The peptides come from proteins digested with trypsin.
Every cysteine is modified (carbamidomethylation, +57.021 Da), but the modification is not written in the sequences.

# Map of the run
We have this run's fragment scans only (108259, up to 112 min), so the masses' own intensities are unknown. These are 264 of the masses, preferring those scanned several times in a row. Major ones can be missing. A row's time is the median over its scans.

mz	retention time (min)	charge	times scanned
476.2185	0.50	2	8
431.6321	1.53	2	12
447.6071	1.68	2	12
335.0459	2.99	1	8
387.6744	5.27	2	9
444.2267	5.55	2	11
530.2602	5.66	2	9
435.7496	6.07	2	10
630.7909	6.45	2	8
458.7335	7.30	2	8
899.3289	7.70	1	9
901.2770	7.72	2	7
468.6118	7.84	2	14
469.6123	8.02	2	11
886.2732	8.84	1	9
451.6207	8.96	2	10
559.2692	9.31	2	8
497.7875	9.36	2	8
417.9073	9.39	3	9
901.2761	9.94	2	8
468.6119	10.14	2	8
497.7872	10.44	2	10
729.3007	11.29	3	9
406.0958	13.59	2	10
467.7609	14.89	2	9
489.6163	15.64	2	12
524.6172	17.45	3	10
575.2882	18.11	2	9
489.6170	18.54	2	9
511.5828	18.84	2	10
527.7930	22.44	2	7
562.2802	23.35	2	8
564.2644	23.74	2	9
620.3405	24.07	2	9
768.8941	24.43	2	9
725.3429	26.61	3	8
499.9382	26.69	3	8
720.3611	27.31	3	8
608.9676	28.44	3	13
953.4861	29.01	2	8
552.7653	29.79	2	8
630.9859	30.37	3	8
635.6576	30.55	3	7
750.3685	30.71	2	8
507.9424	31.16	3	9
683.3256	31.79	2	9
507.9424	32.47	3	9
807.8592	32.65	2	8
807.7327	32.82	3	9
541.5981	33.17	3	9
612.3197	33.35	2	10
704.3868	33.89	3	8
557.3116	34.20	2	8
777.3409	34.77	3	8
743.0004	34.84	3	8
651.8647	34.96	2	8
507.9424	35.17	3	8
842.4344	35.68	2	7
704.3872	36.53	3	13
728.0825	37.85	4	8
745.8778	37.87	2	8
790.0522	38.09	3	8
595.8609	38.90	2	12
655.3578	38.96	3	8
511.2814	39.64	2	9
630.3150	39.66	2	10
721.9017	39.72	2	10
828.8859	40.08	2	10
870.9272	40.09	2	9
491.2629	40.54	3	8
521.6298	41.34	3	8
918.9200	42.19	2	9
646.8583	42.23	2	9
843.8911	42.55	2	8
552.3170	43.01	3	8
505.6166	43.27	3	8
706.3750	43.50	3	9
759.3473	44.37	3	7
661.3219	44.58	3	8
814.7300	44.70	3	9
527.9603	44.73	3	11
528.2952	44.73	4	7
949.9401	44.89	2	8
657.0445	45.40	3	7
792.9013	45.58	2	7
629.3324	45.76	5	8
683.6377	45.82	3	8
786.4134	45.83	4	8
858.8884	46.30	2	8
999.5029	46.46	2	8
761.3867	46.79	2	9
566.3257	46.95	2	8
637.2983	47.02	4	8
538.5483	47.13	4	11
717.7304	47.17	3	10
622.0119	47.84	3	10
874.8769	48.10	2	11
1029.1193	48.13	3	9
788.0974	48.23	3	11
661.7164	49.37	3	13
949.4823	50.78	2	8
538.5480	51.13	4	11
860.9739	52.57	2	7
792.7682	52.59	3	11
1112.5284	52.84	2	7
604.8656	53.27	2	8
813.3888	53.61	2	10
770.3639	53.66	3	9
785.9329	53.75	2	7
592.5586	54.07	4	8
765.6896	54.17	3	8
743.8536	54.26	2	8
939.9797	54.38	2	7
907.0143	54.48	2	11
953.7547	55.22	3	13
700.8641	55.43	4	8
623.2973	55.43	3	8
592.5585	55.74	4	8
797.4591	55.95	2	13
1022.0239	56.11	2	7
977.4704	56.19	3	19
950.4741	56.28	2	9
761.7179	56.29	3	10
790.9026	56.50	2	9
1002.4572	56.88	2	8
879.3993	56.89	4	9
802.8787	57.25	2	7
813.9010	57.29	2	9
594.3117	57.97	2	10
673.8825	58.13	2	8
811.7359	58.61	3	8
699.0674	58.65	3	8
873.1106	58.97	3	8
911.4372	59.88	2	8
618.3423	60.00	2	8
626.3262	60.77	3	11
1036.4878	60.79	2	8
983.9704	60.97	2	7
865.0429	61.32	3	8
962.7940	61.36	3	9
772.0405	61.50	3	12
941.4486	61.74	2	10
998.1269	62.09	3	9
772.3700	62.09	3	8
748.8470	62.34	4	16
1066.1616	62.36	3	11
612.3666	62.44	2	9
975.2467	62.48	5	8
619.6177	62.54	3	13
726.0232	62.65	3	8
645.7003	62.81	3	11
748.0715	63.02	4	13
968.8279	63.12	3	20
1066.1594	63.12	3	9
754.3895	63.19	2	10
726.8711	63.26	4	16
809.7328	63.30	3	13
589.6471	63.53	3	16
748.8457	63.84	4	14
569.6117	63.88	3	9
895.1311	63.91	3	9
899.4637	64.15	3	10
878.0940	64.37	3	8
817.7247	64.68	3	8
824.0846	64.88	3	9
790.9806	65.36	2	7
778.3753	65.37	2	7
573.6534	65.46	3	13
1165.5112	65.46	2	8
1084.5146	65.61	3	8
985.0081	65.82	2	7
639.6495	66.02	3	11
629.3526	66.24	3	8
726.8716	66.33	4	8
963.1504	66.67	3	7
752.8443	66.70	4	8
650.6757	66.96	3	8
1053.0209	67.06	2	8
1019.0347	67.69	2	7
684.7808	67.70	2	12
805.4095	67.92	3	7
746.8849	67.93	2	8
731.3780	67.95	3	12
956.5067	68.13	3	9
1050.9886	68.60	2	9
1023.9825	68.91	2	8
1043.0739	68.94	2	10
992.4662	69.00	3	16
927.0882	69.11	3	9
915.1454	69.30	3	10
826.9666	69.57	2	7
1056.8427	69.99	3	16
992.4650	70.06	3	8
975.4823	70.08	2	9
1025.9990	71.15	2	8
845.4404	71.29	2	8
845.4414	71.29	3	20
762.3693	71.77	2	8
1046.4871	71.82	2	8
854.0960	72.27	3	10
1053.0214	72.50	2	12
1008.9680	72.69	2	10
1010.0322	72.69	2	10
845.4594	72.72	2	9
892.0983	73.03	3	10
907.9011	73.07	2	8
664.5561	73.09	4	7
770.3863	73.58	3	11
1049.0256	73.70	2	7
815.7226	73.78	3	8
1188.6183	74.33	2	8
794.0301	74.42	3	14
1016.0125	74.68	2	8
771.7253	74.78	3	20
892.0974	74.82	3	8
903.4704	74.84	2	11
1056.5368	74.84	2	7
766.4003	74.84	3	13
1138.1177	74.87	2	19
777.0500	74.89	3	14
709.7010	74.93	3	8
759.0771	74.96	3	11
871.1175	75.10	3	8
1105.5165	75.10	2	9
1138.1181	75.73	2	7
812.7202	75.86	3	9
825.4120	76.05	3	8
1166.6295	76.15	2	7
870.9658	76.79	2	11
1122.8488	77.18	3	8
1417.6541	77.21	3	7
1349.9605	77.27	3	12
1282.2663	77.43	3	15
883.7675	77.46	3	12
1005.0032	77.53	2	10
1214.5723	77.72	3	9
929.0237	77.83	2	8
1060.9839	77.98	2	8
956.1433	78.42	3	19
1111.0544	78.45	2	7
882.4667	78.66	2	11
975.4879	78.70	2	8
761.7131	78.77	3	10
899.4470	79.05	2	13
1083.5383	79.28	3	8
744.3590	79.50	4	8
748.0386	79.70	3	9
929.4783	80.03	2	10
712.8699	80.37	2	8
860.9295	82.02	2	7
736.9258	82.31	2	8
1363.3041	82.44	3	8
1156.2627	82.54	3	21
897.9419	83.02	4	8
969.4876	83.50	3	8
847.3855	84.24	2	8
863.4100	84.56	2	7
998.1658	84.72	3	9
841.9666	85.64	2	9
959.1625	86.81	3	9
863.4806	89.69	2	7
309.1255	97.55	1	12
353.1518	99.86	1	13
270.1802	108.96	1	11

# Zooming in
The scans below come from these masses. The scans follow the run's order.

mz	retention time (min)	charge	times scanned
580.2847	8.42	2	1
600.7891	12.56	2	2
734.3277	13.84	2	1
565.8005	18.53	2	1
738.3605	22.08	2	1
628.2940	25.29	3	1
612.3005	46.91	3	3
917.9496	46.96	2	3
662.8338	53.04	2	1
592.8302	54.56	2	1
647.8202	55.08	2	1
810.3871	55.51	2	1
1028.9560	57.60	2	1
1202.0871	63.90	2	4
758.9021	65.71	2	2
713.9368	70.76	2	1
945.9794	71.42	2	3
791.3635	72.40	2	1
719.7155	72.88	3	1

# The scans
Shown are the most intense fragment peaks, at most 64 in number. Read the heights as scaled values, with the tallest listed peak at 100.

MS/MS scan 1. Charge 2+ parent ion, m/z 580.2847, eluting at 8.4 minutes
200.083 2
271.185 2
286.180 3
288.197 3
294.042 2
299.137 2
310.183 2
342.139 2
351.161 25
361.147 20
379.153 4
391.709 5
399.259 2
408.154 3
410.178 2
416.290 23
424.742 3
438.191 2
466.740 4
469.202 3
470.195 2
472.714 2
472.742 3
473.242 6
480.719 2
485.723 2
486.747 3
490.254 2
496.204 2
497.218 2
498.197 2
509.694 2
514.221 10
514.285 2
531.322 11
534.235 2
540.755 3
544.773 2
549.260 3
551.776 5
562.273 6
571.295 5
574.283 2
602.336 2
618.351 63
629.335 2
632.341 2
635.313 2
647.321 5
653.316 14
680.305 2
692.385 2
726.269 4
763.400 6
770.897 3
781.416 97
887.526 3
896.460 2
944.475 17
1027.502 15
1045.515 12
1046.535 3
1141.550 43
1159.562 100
Call: GGTYYSDLRK [0.99]
Labelled peaks: prec 1159.562 | y6 781.416 | y5 618.351 | a4 351.161 | y3 416.290 | b4-H2O 361.147 | y7 944.475 | y8-H2O 1027.502 | y8 1045.515 | y4 531.322 | y6-H2O 763.400 | y9 2+ 551.776 | b4 379.153 | b7-H2O 726.269 | y2-NH3 286.180 | y7 2+ 472.742 | y4-NH3 514.285

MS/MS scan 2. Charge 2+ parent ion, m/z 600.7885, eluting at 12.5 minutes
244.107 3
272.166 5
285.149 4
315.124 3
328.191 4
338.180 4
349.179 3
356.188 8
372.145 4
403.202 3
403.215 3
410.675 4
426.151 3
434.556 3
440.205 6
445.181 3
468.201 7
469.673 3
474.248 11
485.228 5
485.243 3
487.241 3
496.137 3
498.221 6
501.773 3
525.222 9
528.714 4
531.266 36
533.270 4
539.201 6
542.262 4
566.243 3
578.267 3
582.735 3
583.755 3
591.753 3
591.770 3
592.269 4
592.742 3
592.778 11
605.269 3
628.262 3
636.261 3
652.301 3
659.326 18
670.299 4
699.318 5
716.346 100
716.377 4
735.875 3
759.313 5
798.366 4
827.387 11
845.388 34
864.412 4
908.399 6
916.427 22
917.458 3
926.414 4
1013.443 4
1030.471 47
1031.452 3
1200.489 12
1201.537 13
Call: GINAEGQGAMPR [0.99]
Labelled peaks: y7 716.346 | y10 1030.471 | y5 531.266 | y8 845.388 | y9 916.427 | y6 659.326 | y8-H2O 827.387 | y4 474.248 | b6-NH3 525.222 | b4 356.188 | b5-NH3 468.201 | b5 485.228 | y7-NH3 699.318 | y2 272.166 | b6 542.262 | y10-NH3 1013.443 | b4-H2O 338.180 | b7 670.299 | b3 285.149 | prec-NH3 2+ 592.269 | b9 798.366 | y3 403.215 | b7-H2O 652.301

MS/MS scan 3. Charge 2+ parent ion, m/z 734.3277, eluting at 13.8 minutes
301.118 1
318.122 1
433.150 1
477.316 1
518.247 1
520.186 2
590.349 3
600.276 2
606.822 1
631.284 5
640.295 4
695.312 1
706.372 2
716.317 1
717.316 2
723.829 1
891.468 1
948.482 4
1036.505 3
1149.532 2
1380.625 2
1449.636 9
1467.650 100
Call: STEDSGWDDSLKK [0.99]
Labelled peaks: prec 1467.650 | y11-H2O 2+ 631.284 | y11 2+ 640.295 | y8 948.482 | y5 590.349 | y12 1380.625 | b5 520.186 | b4 433.150 | y7 891.468

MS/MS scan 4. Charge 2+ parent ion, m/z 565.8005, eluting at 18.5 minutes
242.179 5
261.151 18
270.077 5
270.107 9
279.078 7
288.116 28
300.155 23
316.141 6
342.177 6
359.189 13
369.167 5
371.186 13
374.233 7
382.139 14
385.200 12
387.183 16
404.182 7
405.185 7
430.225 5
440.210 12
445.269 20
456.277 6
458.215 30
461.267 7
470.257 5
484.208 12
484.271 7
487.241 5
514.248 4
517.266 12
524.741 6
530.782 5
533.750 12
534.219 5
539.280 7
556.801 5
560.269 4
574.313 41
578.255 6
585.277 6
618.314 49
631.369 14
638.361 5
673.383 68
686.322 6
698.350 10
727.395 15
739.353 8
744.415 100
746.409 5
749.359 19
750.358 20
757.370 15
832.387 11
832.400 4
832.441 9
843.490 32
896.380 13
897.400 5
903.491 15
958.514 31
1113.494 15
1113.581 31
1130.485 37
Call: ATDVAVEAIKN [0.99]
Labelled peaks: y7 744.415 | y6 673.383 | y5 574.313 | y8 843.490 | y9 958.514 | b5 458.215 | b3 288.116 | internal-AVE 300.155 | y4 445.269 | y2 261.151 | b4 387.183 | y7-NH3 727.395 | b8 757.370 | a4 359.189 | internal-AVEA 371.186 | b5-H2O 440.210 | b3-H2O 270.107 | b8-H2O 739.353 | y3 374.233 | b6-H2O 539.280 | b7 686.322 | b4-H2O 369.167 | a5 430.225 | prec-H2O 2+ 556.801

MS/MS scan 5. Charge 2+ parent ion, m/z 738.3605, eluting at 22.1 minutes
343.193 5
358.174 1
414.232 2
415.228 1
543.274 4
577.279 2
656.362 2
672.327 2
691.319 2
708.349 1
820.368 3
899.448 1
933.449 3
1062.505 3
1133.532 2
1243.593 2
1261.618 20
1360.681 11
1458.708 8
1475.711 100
Call: DVKAELENTDDVK [0.99]
Labelled peaks: prec 1475.711 | y11 1261.618 | y12 1360.681 | b3 343.193 | b5 543.274 | y7 820.368 | y8 933.449 | y9 1062.505 | b4 414.232 | y11-H2O 1243.593 | b6 656.362 | y12-NH3 2+ 672.327 | y5 577.279 | y10 1133.532 | y6 691.319 | b8 899.448

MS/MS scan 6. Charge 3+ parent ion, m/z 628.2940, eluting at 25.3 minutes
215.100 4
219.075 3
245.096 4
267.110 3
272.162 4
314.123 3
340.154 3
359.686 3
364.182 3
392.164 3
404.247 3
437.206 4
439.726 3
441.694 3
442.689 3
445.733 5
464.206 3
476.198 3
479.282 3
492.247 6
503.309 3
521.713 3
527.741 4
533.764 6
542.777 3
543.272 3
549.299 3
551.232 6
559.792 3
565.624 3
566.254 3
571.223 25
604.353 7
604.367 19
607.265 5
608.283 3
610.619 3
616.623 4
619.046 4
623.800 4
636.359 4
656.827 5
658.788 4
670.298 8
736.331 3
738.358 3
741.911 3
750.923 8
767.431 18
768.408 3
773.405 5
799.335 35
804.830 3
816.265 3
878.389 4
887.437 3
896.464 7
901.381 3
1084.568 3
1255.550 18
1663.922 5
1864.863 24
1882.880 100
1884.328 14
Call: none found

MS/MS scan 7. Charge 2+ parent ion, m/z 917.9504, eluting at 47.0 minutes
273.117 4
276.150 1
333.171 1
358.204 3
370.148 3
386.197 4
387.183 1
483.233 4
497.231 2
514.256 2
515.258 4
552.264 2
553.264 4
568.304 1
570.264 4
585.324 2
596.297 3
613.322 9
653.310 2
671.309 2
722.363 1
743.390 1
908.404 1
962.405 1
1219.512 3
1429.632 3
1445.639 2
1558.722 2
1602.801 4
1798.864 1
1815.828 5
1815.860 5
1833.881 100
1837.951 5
Call: MTHISTGGGASLEFLEGK [0.90]
Labelled peaks: b4 483.233 | y16 1602.801 | b5 570.264 | b3 370.148 | b6-H2O 653.310 | b6 671.309 | y6 722.363 | y3 333.171

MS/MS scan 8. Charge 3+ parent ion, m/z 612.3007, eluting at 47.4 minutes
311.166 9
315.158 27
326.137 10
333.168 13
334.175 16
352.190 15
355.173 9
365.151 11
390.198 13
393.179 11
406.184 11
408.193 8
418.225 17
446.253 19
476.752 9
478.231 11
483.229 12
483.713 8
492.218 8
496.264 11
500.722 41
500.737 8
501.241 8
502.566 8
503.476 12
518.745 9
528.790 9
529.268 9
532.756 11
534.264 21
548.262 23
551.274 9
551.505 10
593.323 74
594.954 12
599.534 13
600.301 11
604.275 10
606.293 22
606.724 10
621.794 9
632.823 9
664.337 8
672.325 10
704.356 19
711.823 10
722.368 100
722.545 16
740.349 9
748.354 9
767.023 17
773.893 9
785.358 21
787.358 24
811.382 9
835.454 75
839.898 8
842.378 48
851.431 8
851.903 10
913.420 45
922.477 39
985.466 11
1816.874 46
The same neutral mass as scan 7, at another charge and at about the same time. The peaks in common include that scan's b4, y3 and y6.
Call: MTHISTGGGASLEFLEGK [0.90]
Labelled peaks: y6 722.368 | y7 835.454 | y5 593.323 | b9 842.378 | b10 913.420 | b11 2+ 500.722 | y8 922.477 | y3-H2O 315.158 | b12-H2O 2+ 548.262 | prec-H2O 3+ 606.293 | b8 785.358 | y4 446.253 | y6-H2O 704.356 | y7 2+ 418.225 | internal-LEF 390.198 | y3 333.168 | b4 483.229 | b8 2+ 393.179 | b13 2+ 621.794

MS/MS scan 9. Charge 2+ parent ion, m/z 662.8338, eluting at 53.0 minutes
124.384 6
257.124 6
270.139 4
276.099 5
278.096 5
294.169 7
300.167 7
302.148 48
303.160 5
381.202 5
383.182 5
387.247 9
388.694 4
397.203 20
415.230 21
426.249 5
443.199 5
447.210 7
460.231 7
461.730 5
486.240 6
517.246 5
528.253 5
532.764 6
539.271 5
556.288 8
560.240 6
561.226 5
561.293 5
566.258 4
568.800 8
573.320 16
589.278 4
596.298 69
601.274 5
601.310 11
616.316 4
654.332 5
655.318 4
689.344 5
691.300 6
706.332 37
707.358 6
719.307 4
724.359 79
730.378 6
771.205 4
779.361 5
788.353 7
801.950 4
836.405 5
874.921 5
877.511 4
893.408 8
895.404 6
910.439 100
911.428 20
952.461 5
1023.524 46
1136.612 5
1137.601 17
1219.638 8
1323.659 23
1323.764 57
Call: GMLLWQGAASYK [0.99]
Labelled peaks: y8 910.439 | y7 724.359 | y6 596.298 | b3 302.148 | y9 1023.524 | y7-H2O 706.332 | b4 415.230 | y3 397.203 | b9-NH3 911.428 | b5 601.310 | y10 2+ 568.800 | y8-NH3 893.408 | internal-LW 300.167 | y8-NH3 2+ 447.210 | internal-QGA 257.124 | prec-NH3 2+ 654.332 | y10 1136.612 | internal-WQGA 443.199 | y5 539.271

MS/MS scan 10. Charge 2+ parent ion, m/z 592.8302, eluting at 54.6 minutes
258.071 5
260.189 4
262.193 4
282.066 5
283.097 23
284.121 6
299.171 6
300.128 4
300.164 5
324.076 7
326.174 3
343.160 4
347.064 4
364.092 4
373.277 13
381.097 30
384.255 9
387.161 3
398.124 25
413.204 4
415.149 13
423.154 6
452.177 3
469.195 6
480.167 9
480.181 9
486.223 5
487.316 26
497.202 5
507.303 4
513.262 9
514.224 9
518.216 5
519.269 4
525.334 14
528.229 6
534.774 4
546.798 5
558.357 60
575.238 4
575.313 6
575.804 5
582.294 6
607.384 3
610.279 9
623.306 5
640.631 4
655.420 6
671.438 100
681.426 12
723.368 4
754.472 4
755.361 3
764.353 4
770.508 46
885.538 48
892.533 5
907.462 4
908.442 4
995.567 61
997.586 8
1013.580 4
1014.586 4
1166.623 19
Call: GNQDVLANILK [0.99]
Labelled peaks: y6 671.438 | y9-H2O 995.567 | y5 558.357 | y8 885.538 | y7 770.508 | y4 487.316 | b4-NH3 398.124 | b3-NH3 283.097 | b4 415.149 | y3 373.277 | b6-NH3 610.279 | b5 514.224 | internal-LAN 299.171 | b5-NH3 497.202 | a5 486.223 | y9 isotope 1014.586 | b9-H2O 907.462 | internal-QDV 343.160 | b9-NH3 908.442 | y9 2+ 507.303 | b3 300.128 | y9 1013.580 | a4 387.161

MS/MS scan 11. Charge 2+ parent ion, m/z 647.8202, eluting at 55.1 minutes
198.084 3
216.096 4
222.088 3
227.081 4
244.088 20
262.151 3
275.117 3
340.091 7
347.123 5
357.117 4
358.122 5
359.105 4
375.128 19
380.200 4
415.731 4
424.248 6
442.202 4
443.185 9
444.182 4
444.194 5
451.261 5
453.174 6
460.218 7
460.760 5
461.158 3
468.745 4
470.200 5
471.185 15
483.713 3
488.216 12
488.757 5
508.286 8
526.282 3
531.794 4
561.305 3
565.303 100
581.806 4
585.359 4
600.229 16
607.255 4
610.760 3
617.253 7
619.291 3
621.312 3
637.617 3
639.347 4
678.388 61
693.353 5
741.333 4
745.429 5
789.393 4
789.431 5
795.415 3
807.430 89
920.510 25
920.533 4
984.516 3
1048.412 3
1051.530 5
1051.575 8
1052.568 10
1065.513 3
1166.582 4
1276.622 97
Call: QDMIELGGYIR [0.99]
Labelled peaks: y5 565.303 | y7 807.430 | y6 678.388 | y8 920.510 | b2 244.088 | b3 375.128 | b5-NH3 600.229 | b4-NH3 471.185 | b4 488.216 | y4 508.286 | b5 617.253 | a4 460.218 | y3 451.261 | y8 2+ 460.760 | y7-H2O 789.431 | b4-H2O 470.200 | b3-H2O 357.117 | a2 216.096 | y10 1166.582 | y9 2+ 526.282

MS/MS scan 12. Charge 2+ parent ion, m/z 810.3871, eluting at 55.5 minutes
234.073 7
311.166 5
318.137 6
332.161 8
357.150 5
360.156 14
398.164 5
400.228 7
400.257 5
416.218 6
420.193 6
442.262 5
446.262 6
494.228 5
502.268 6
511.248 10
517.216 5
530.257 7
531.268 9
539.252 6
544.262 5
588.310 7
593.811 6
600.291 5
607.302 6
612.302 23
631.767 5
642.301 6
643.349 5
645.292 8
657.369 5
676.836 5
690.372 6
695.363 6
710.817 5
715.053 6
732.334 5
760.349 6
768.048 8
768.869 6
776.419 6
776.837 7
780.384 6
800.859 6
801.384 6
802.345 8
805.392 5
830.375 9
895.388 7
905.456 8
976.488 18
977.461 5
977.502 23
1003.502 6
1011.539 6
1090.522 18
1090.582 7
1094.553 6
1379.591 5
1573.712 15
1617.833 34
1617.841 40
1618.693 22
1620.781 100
Call: LMDAVDSYIPDPQR [0.99]
Labelled peaks: y5 612.302 | y9 1090.522 | b3 360.156 | a3 332.161 | b6 645.292 | b5 530.257 | y3 400.228 | b8 895.388 | a5 502.268 | prec-H2O 2+ 801.384 | b7 732.334

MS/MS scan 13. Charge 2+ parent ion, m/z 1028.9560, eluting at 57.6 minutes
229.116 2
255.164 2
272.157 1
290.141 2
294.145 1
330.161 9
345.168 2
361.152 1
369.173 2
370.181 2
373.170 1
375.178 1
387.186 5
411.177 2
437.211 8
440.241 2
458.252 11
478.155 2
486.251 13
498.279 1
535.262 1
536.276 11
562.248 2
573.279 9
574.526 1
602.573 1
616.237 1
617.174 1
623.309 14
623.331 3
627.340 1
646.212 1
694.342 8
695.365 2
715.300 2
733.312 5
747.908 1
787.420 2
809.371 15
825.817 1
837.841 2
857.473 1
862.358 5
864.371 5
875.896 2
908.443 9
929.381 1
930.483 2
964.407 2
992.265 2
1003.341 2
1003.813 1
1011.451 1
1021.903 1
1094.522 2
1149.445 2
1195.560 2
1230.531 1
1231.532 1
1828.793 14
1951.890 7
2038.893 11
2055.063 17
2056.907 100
Call: DITGVSCETGEVDASVFDR [0.99]
Labelled peaks: y7 809.371 | y17 1828.793 | y5 623.309 | b5 486.251 | y4 536.276 | b6 573.279 | y8 908.443 | b3 330.161 | y3 437.211 | y6 694.342 | b8 862.358 | b4 387.186 | b7 733.312 | y16 2+ 864.371 | y10 1094.522 | y11 1195.560 | b2 229.116 | b7-H2O 715.300 | y2 290.141 | internal-SCET 478.155 | b11 1149.445 | b4-H2O 369.173 | internal-VDAS 373.170 | internal-ITG 272.157 | b12-H2O isotope 1231.532 | b12-H2O 1230.531

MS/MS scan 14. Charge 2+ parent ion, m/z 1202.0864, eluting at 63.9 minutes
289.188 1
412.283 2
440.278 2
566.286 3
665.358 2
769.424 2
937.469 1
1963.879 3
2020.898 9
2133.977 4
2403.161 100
Call: IGVIGPMTGDYAQYGTNVYNAAK [0.90]
Labelled peaks: prec 2403.161 | y19 2020.898 | y20 2133.977 | y18 1963.879 | y5 566.286 | y6 665.358 | b8 769.424 | y3 289.188 | y9 937.469

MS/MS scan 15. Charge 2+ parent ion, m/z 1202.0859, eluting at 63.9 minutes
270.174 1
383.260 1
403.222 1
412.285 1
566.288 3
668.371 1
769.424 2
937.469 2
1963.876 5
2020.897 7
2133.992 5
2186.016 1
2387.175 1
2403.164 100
Same precursor as scan 14 and at about the same time. The peaks in common include scan 14's b8, y5, y9, y18, y19 and y20.
Call: IGVIGPMTGDYAQYGTNVYNAAK [0.90]
Labelled peaks: prec 2403.164 | y19 2020.897 | y20 2133.992 | y18 1963.876 | y5 566.288 | y9 937.469 | b8 769.424 | b4 383.260 | b7 668.371 | y4 403.222 | b21 2186.016

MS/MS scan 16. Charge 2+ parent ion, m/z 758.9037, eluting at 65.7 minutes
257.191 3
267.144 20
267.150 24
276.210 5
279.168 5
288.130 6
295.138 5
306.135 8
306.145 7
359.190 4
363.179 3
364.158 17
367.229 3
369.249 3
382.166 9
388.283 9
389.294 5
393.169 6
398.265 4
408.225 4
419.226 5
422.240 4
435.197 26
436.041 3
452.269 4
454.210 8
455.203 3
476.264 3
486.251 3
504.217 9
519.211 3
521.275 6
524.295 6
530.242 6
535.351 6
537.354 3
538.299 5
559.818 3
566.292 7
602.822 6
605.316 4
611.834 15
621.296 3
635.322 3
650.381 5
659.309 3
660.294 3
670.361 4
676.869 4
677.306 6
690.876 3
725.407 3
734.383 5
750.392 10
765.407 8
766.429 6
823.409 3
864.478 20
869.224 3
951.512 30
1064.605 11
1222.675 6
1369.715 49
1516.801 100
Call: FFSALSVDDFIKK [0.99]
Labelled peaks: prec 1516.801 | y12 1369.715 | y8 951.512 | b4-H2O 435.197 | a2 267.150 | y7 864.478 | b3-H2O 364.158 | y11 2+ 611.834 | y9 1064.605 | prec-NH3 2+ 750.392 | y3 388.283 | y6 765.407 | internal-FSA 306.145 | b5 566.292 | y11-H2O 2+ 602.822 | y9-NH3 2+ 524.295 | y4 535.351 | y11 1222.675 | b2 295.138 | internal-FSAL 419.226 | a5 538.299 | y5 650.381 | b7-H2O 734.383 | y12-NH3 2+ 676.869 | internal-SALS 359.190 | y10-NH3 2+ 559.818 | y8 2+ 476.264 | b6-H2O 635.322

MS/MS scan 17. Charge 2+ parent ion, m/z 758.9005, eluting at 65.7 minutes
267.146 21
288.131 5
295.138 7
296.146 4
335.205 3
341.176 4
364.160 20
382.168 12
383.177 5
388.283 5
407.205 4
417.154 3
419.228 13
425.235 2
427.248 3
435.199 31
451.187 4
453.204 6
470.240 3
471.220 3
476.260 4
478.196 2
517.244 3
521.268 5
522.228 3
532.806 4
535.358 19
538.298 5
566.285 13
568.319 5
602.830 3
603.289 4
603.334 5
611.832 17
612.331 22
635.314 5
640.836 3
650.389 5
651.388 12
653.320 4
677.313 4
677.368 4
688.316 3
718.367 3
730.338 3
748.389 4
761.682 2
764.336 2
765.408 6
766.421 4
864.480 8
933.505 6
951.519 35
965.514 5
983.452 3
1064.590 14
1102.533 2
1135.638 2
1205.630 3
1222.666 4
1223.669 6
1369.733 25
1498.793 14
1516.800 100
The same precursor as scan 16 and at about the same time. The peaks in common include that scan's y6, y7, y8, y8 2+, y9, y11, y11 2+ and y12.
Call: FFSALSVDDFIKK [0.99]
Labelled peaks: prec 1516.800 | y8 951.519 | b4-H2O 435.199 | y12 1369.733 | y11 2+ isotope 612.331 | a2 267.146 | b3-H2O 364.160 | y4 535.358 | y11 2+ 611.832 | y9 1064.590 | internal-FSAL 419.228 | y7 864.480 | y6 765.408 | y8-H2O 933.505 | y11 isotope 1223.669 | y5 650.389 | b6-H2O 635.314 | y10 2+ 568.319 | y11-NH3 2+ 603.334 | y9 2+ 532.806 | y8 2+ 476.260 | y11 1222.666 | b6 653.320 | y6-NH3 748.389 | y11-H2O 2+ 602.830 | y11-NH3 1205.630 | y10 1135.638

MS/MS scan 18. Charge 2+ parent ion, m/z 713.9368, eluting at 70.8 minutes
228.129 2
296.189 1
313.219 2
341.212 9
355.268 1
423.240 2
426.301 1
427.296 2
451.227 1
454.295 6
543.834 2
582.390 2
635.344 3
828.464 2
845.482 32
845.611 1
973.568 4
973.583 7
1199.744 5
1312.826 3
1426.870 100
Call: GGILLKPLAIFER [0.99]
Labelled peaks: prec 1426.870 | y7 845.482 | b4 341.212 | y8 973.583 | b5 454.295 | y10 1199.744 | y11 1312.826 | y5 635.344 | y9 2+ 543.834 | b3 228.129 | b6 582.390 | a4 313.219 | y7 2+ 423.240 | y7-NH3 828.464 | internal-LLK 355.268 | y3 451.227

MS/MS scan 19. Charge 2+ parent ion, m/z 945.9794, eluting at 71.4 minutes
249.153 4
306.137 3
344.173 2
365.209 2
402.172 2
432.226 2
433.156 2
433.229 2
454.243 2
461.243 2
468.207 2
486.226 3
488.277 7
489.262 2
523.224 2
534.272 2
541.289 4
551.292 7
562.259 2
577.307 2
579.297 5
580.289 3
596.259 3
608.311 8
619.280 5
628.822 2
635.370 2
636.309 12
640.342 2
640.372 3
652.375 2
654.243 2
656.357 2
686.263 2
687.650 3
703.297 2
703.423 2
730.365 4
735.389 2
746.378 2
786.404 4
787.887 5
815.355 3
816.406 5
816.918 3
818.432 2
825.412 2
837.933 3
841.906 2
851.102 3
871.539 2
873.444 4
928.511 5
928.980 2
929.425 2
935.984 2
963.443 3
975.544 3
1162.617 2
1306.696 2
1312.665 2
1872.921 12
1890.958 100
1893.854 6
Call: FLGNFGPETPETLIAER [0.60]
Labelled peaks: b6 636.309 | a6 608.311 | a5 551.292 | y4 488.277 | y8 928.511 | b6-NH3 619.280 | b5 579.297 | y13 2+ 730.365 | b9 963.443 | y12 1312.665 | b5-NH3 562.259 | b4 432.226

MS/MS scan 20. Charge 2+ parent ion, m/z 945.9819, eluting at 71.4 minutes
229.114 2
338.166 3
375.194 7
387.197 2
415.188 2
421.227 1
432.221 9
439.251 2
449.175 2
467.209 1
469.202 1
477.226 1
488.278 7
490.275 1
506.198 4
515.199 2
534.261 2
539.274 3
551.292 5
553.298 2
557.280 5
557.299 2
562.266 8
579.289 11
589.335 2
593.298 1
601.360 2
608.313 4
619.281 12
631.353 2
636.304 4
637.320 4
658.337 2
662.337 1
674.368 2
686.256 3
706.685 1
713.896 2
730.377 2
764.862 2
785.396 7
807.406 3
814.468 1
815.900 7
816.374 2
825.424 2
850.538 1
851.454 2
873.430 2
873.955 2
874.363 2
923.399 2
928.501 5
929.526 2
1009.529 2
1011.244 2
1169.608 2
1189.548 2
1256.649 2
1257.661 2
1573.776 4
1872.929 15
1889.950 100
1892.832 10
Call: FLGNFGPETPETLIAER [0.99]
Labelled peaks: b6-NH3 619.281 | b5 579.289 | b4 432.221 | b5-NH3 562.266 | y3 375.194 | y4 488.278 | y15 2+ 815.900 | a5 551.292 | y8 928.501 | a6 608.313 | y14 1573.776 | b6 636.304 | y5 601.360 | y13 2+ 730.377 | b11 1189.548 | b4-NH3 415.188

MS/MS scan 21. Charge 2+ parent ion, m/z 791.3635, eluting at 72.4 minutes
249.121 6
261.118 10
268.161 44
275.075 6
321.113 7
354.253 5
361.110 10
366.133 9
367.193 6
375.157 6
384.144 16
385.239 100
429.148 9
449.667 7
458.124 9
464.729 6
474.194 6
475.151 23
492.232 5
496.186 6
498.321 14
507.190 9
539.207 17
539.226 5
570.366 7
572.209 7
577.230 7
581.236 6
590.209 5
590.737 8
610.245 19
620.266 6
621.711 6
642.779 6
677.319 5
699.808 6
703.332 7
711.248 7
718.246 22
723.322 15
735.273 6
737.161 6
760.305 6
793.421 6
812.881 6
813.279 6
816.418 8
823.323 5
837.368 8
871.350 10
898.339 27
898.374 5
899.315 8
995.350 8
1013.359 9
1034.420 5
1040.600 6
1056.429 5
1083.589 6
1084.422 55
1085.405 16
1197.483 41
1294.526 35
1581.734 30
Call: EACNPYYDALPAVV [0.99]
Labelled peaks: y4 385.239 | b9 1084.422 | internal-PAV 268.161 | b10 1197.483 | b11 1294.526 | b7 898.339 | b4 475.151 | b6-NH3 718.246 | internal-PYYDA 610.245 | internal-PYYD 539.207 | y5 498.321 | b3 361.110 | b4-NH3 458.124 | b8 1013.359 | b8-H2O 995.350 | b5 572.209 | b6 735.273

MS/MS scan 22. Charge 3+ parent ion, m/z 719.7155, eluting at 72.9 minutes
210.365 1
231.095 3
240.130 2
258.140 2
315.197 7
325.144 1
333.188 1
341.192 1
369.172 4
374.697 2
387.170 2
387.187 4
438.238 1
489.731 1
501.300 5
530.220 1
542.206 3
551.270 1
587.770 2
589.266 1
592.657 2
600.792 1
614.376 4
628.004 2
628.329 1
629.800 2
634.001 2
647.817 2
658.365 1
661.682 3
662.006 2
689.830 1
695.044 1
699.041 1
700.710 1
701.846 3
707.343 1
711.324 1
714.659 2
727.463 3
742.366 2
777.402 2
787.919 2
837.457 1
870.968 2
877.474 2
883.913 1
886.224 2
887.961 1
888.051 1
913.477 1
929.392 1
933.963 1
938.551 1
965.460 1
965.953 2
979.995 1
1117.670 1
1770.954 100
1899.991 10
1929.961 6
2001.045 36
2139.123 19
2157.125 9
Call: GVTEPVDDDLKNFILSVPAK [0.90]
Labelled peaks: y16 1770.954 | y18 2001.045 | y17 1899.991 | prec 2157.125 | y3 315.197 | y5 501.300 | y6 614.376 | b4-H2O 369.172 | b4 387.187 | y7 727.463 | internal-PVDDD 542.206 | internal-TE 231.095 | b3-H2O 240.130 | b3 258.140 | y14 2+ 787.919 | y17 3+ 634.001 | y16-NH3 2+ 877.474 | y19 3+ 700.710 | b17-NH3 2+ 913.477 | b13-NH3 2+ 707.343 | y15 2+ 837.457

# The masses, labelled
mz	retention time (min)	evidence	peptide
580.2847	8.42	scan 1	GGTYYSDLRK
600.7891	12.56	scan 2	GINAEGQGAMPR
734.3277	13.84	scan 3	STEDSGWDDSLKK
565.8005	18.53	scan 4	ATDVAVEAIKN
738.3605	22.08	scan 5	DVKAELENTDDVK
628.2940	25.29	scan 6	unassigned
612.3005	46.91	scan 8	MTHISTGGGASLEFLEGK
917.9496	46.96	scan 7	MTHISTGGGASLEFLEGK
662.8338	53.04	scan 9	GMLLWQGAASYK
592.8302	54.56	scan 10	GNQDVLANILK
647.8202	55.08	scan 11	QDMIELGGYIR
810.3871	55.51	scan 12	LMDAVDSYIPDPQR
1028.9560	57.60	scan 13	DITGVSCETGEVDASVFDR
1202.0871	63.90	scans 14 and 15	IGVIGPMTGDYAQYGTNVYNAAK
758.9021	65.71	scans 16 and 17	FFSALSVDDFIKK
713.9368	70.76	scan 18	GGILLKPLAIFER
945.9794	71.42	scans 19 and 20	FLGNFGPETPETLIAER
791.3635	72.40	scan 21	EACNPYYDALPAVV
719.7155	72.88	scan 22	GVTEPVDDDLKNFILSVPAK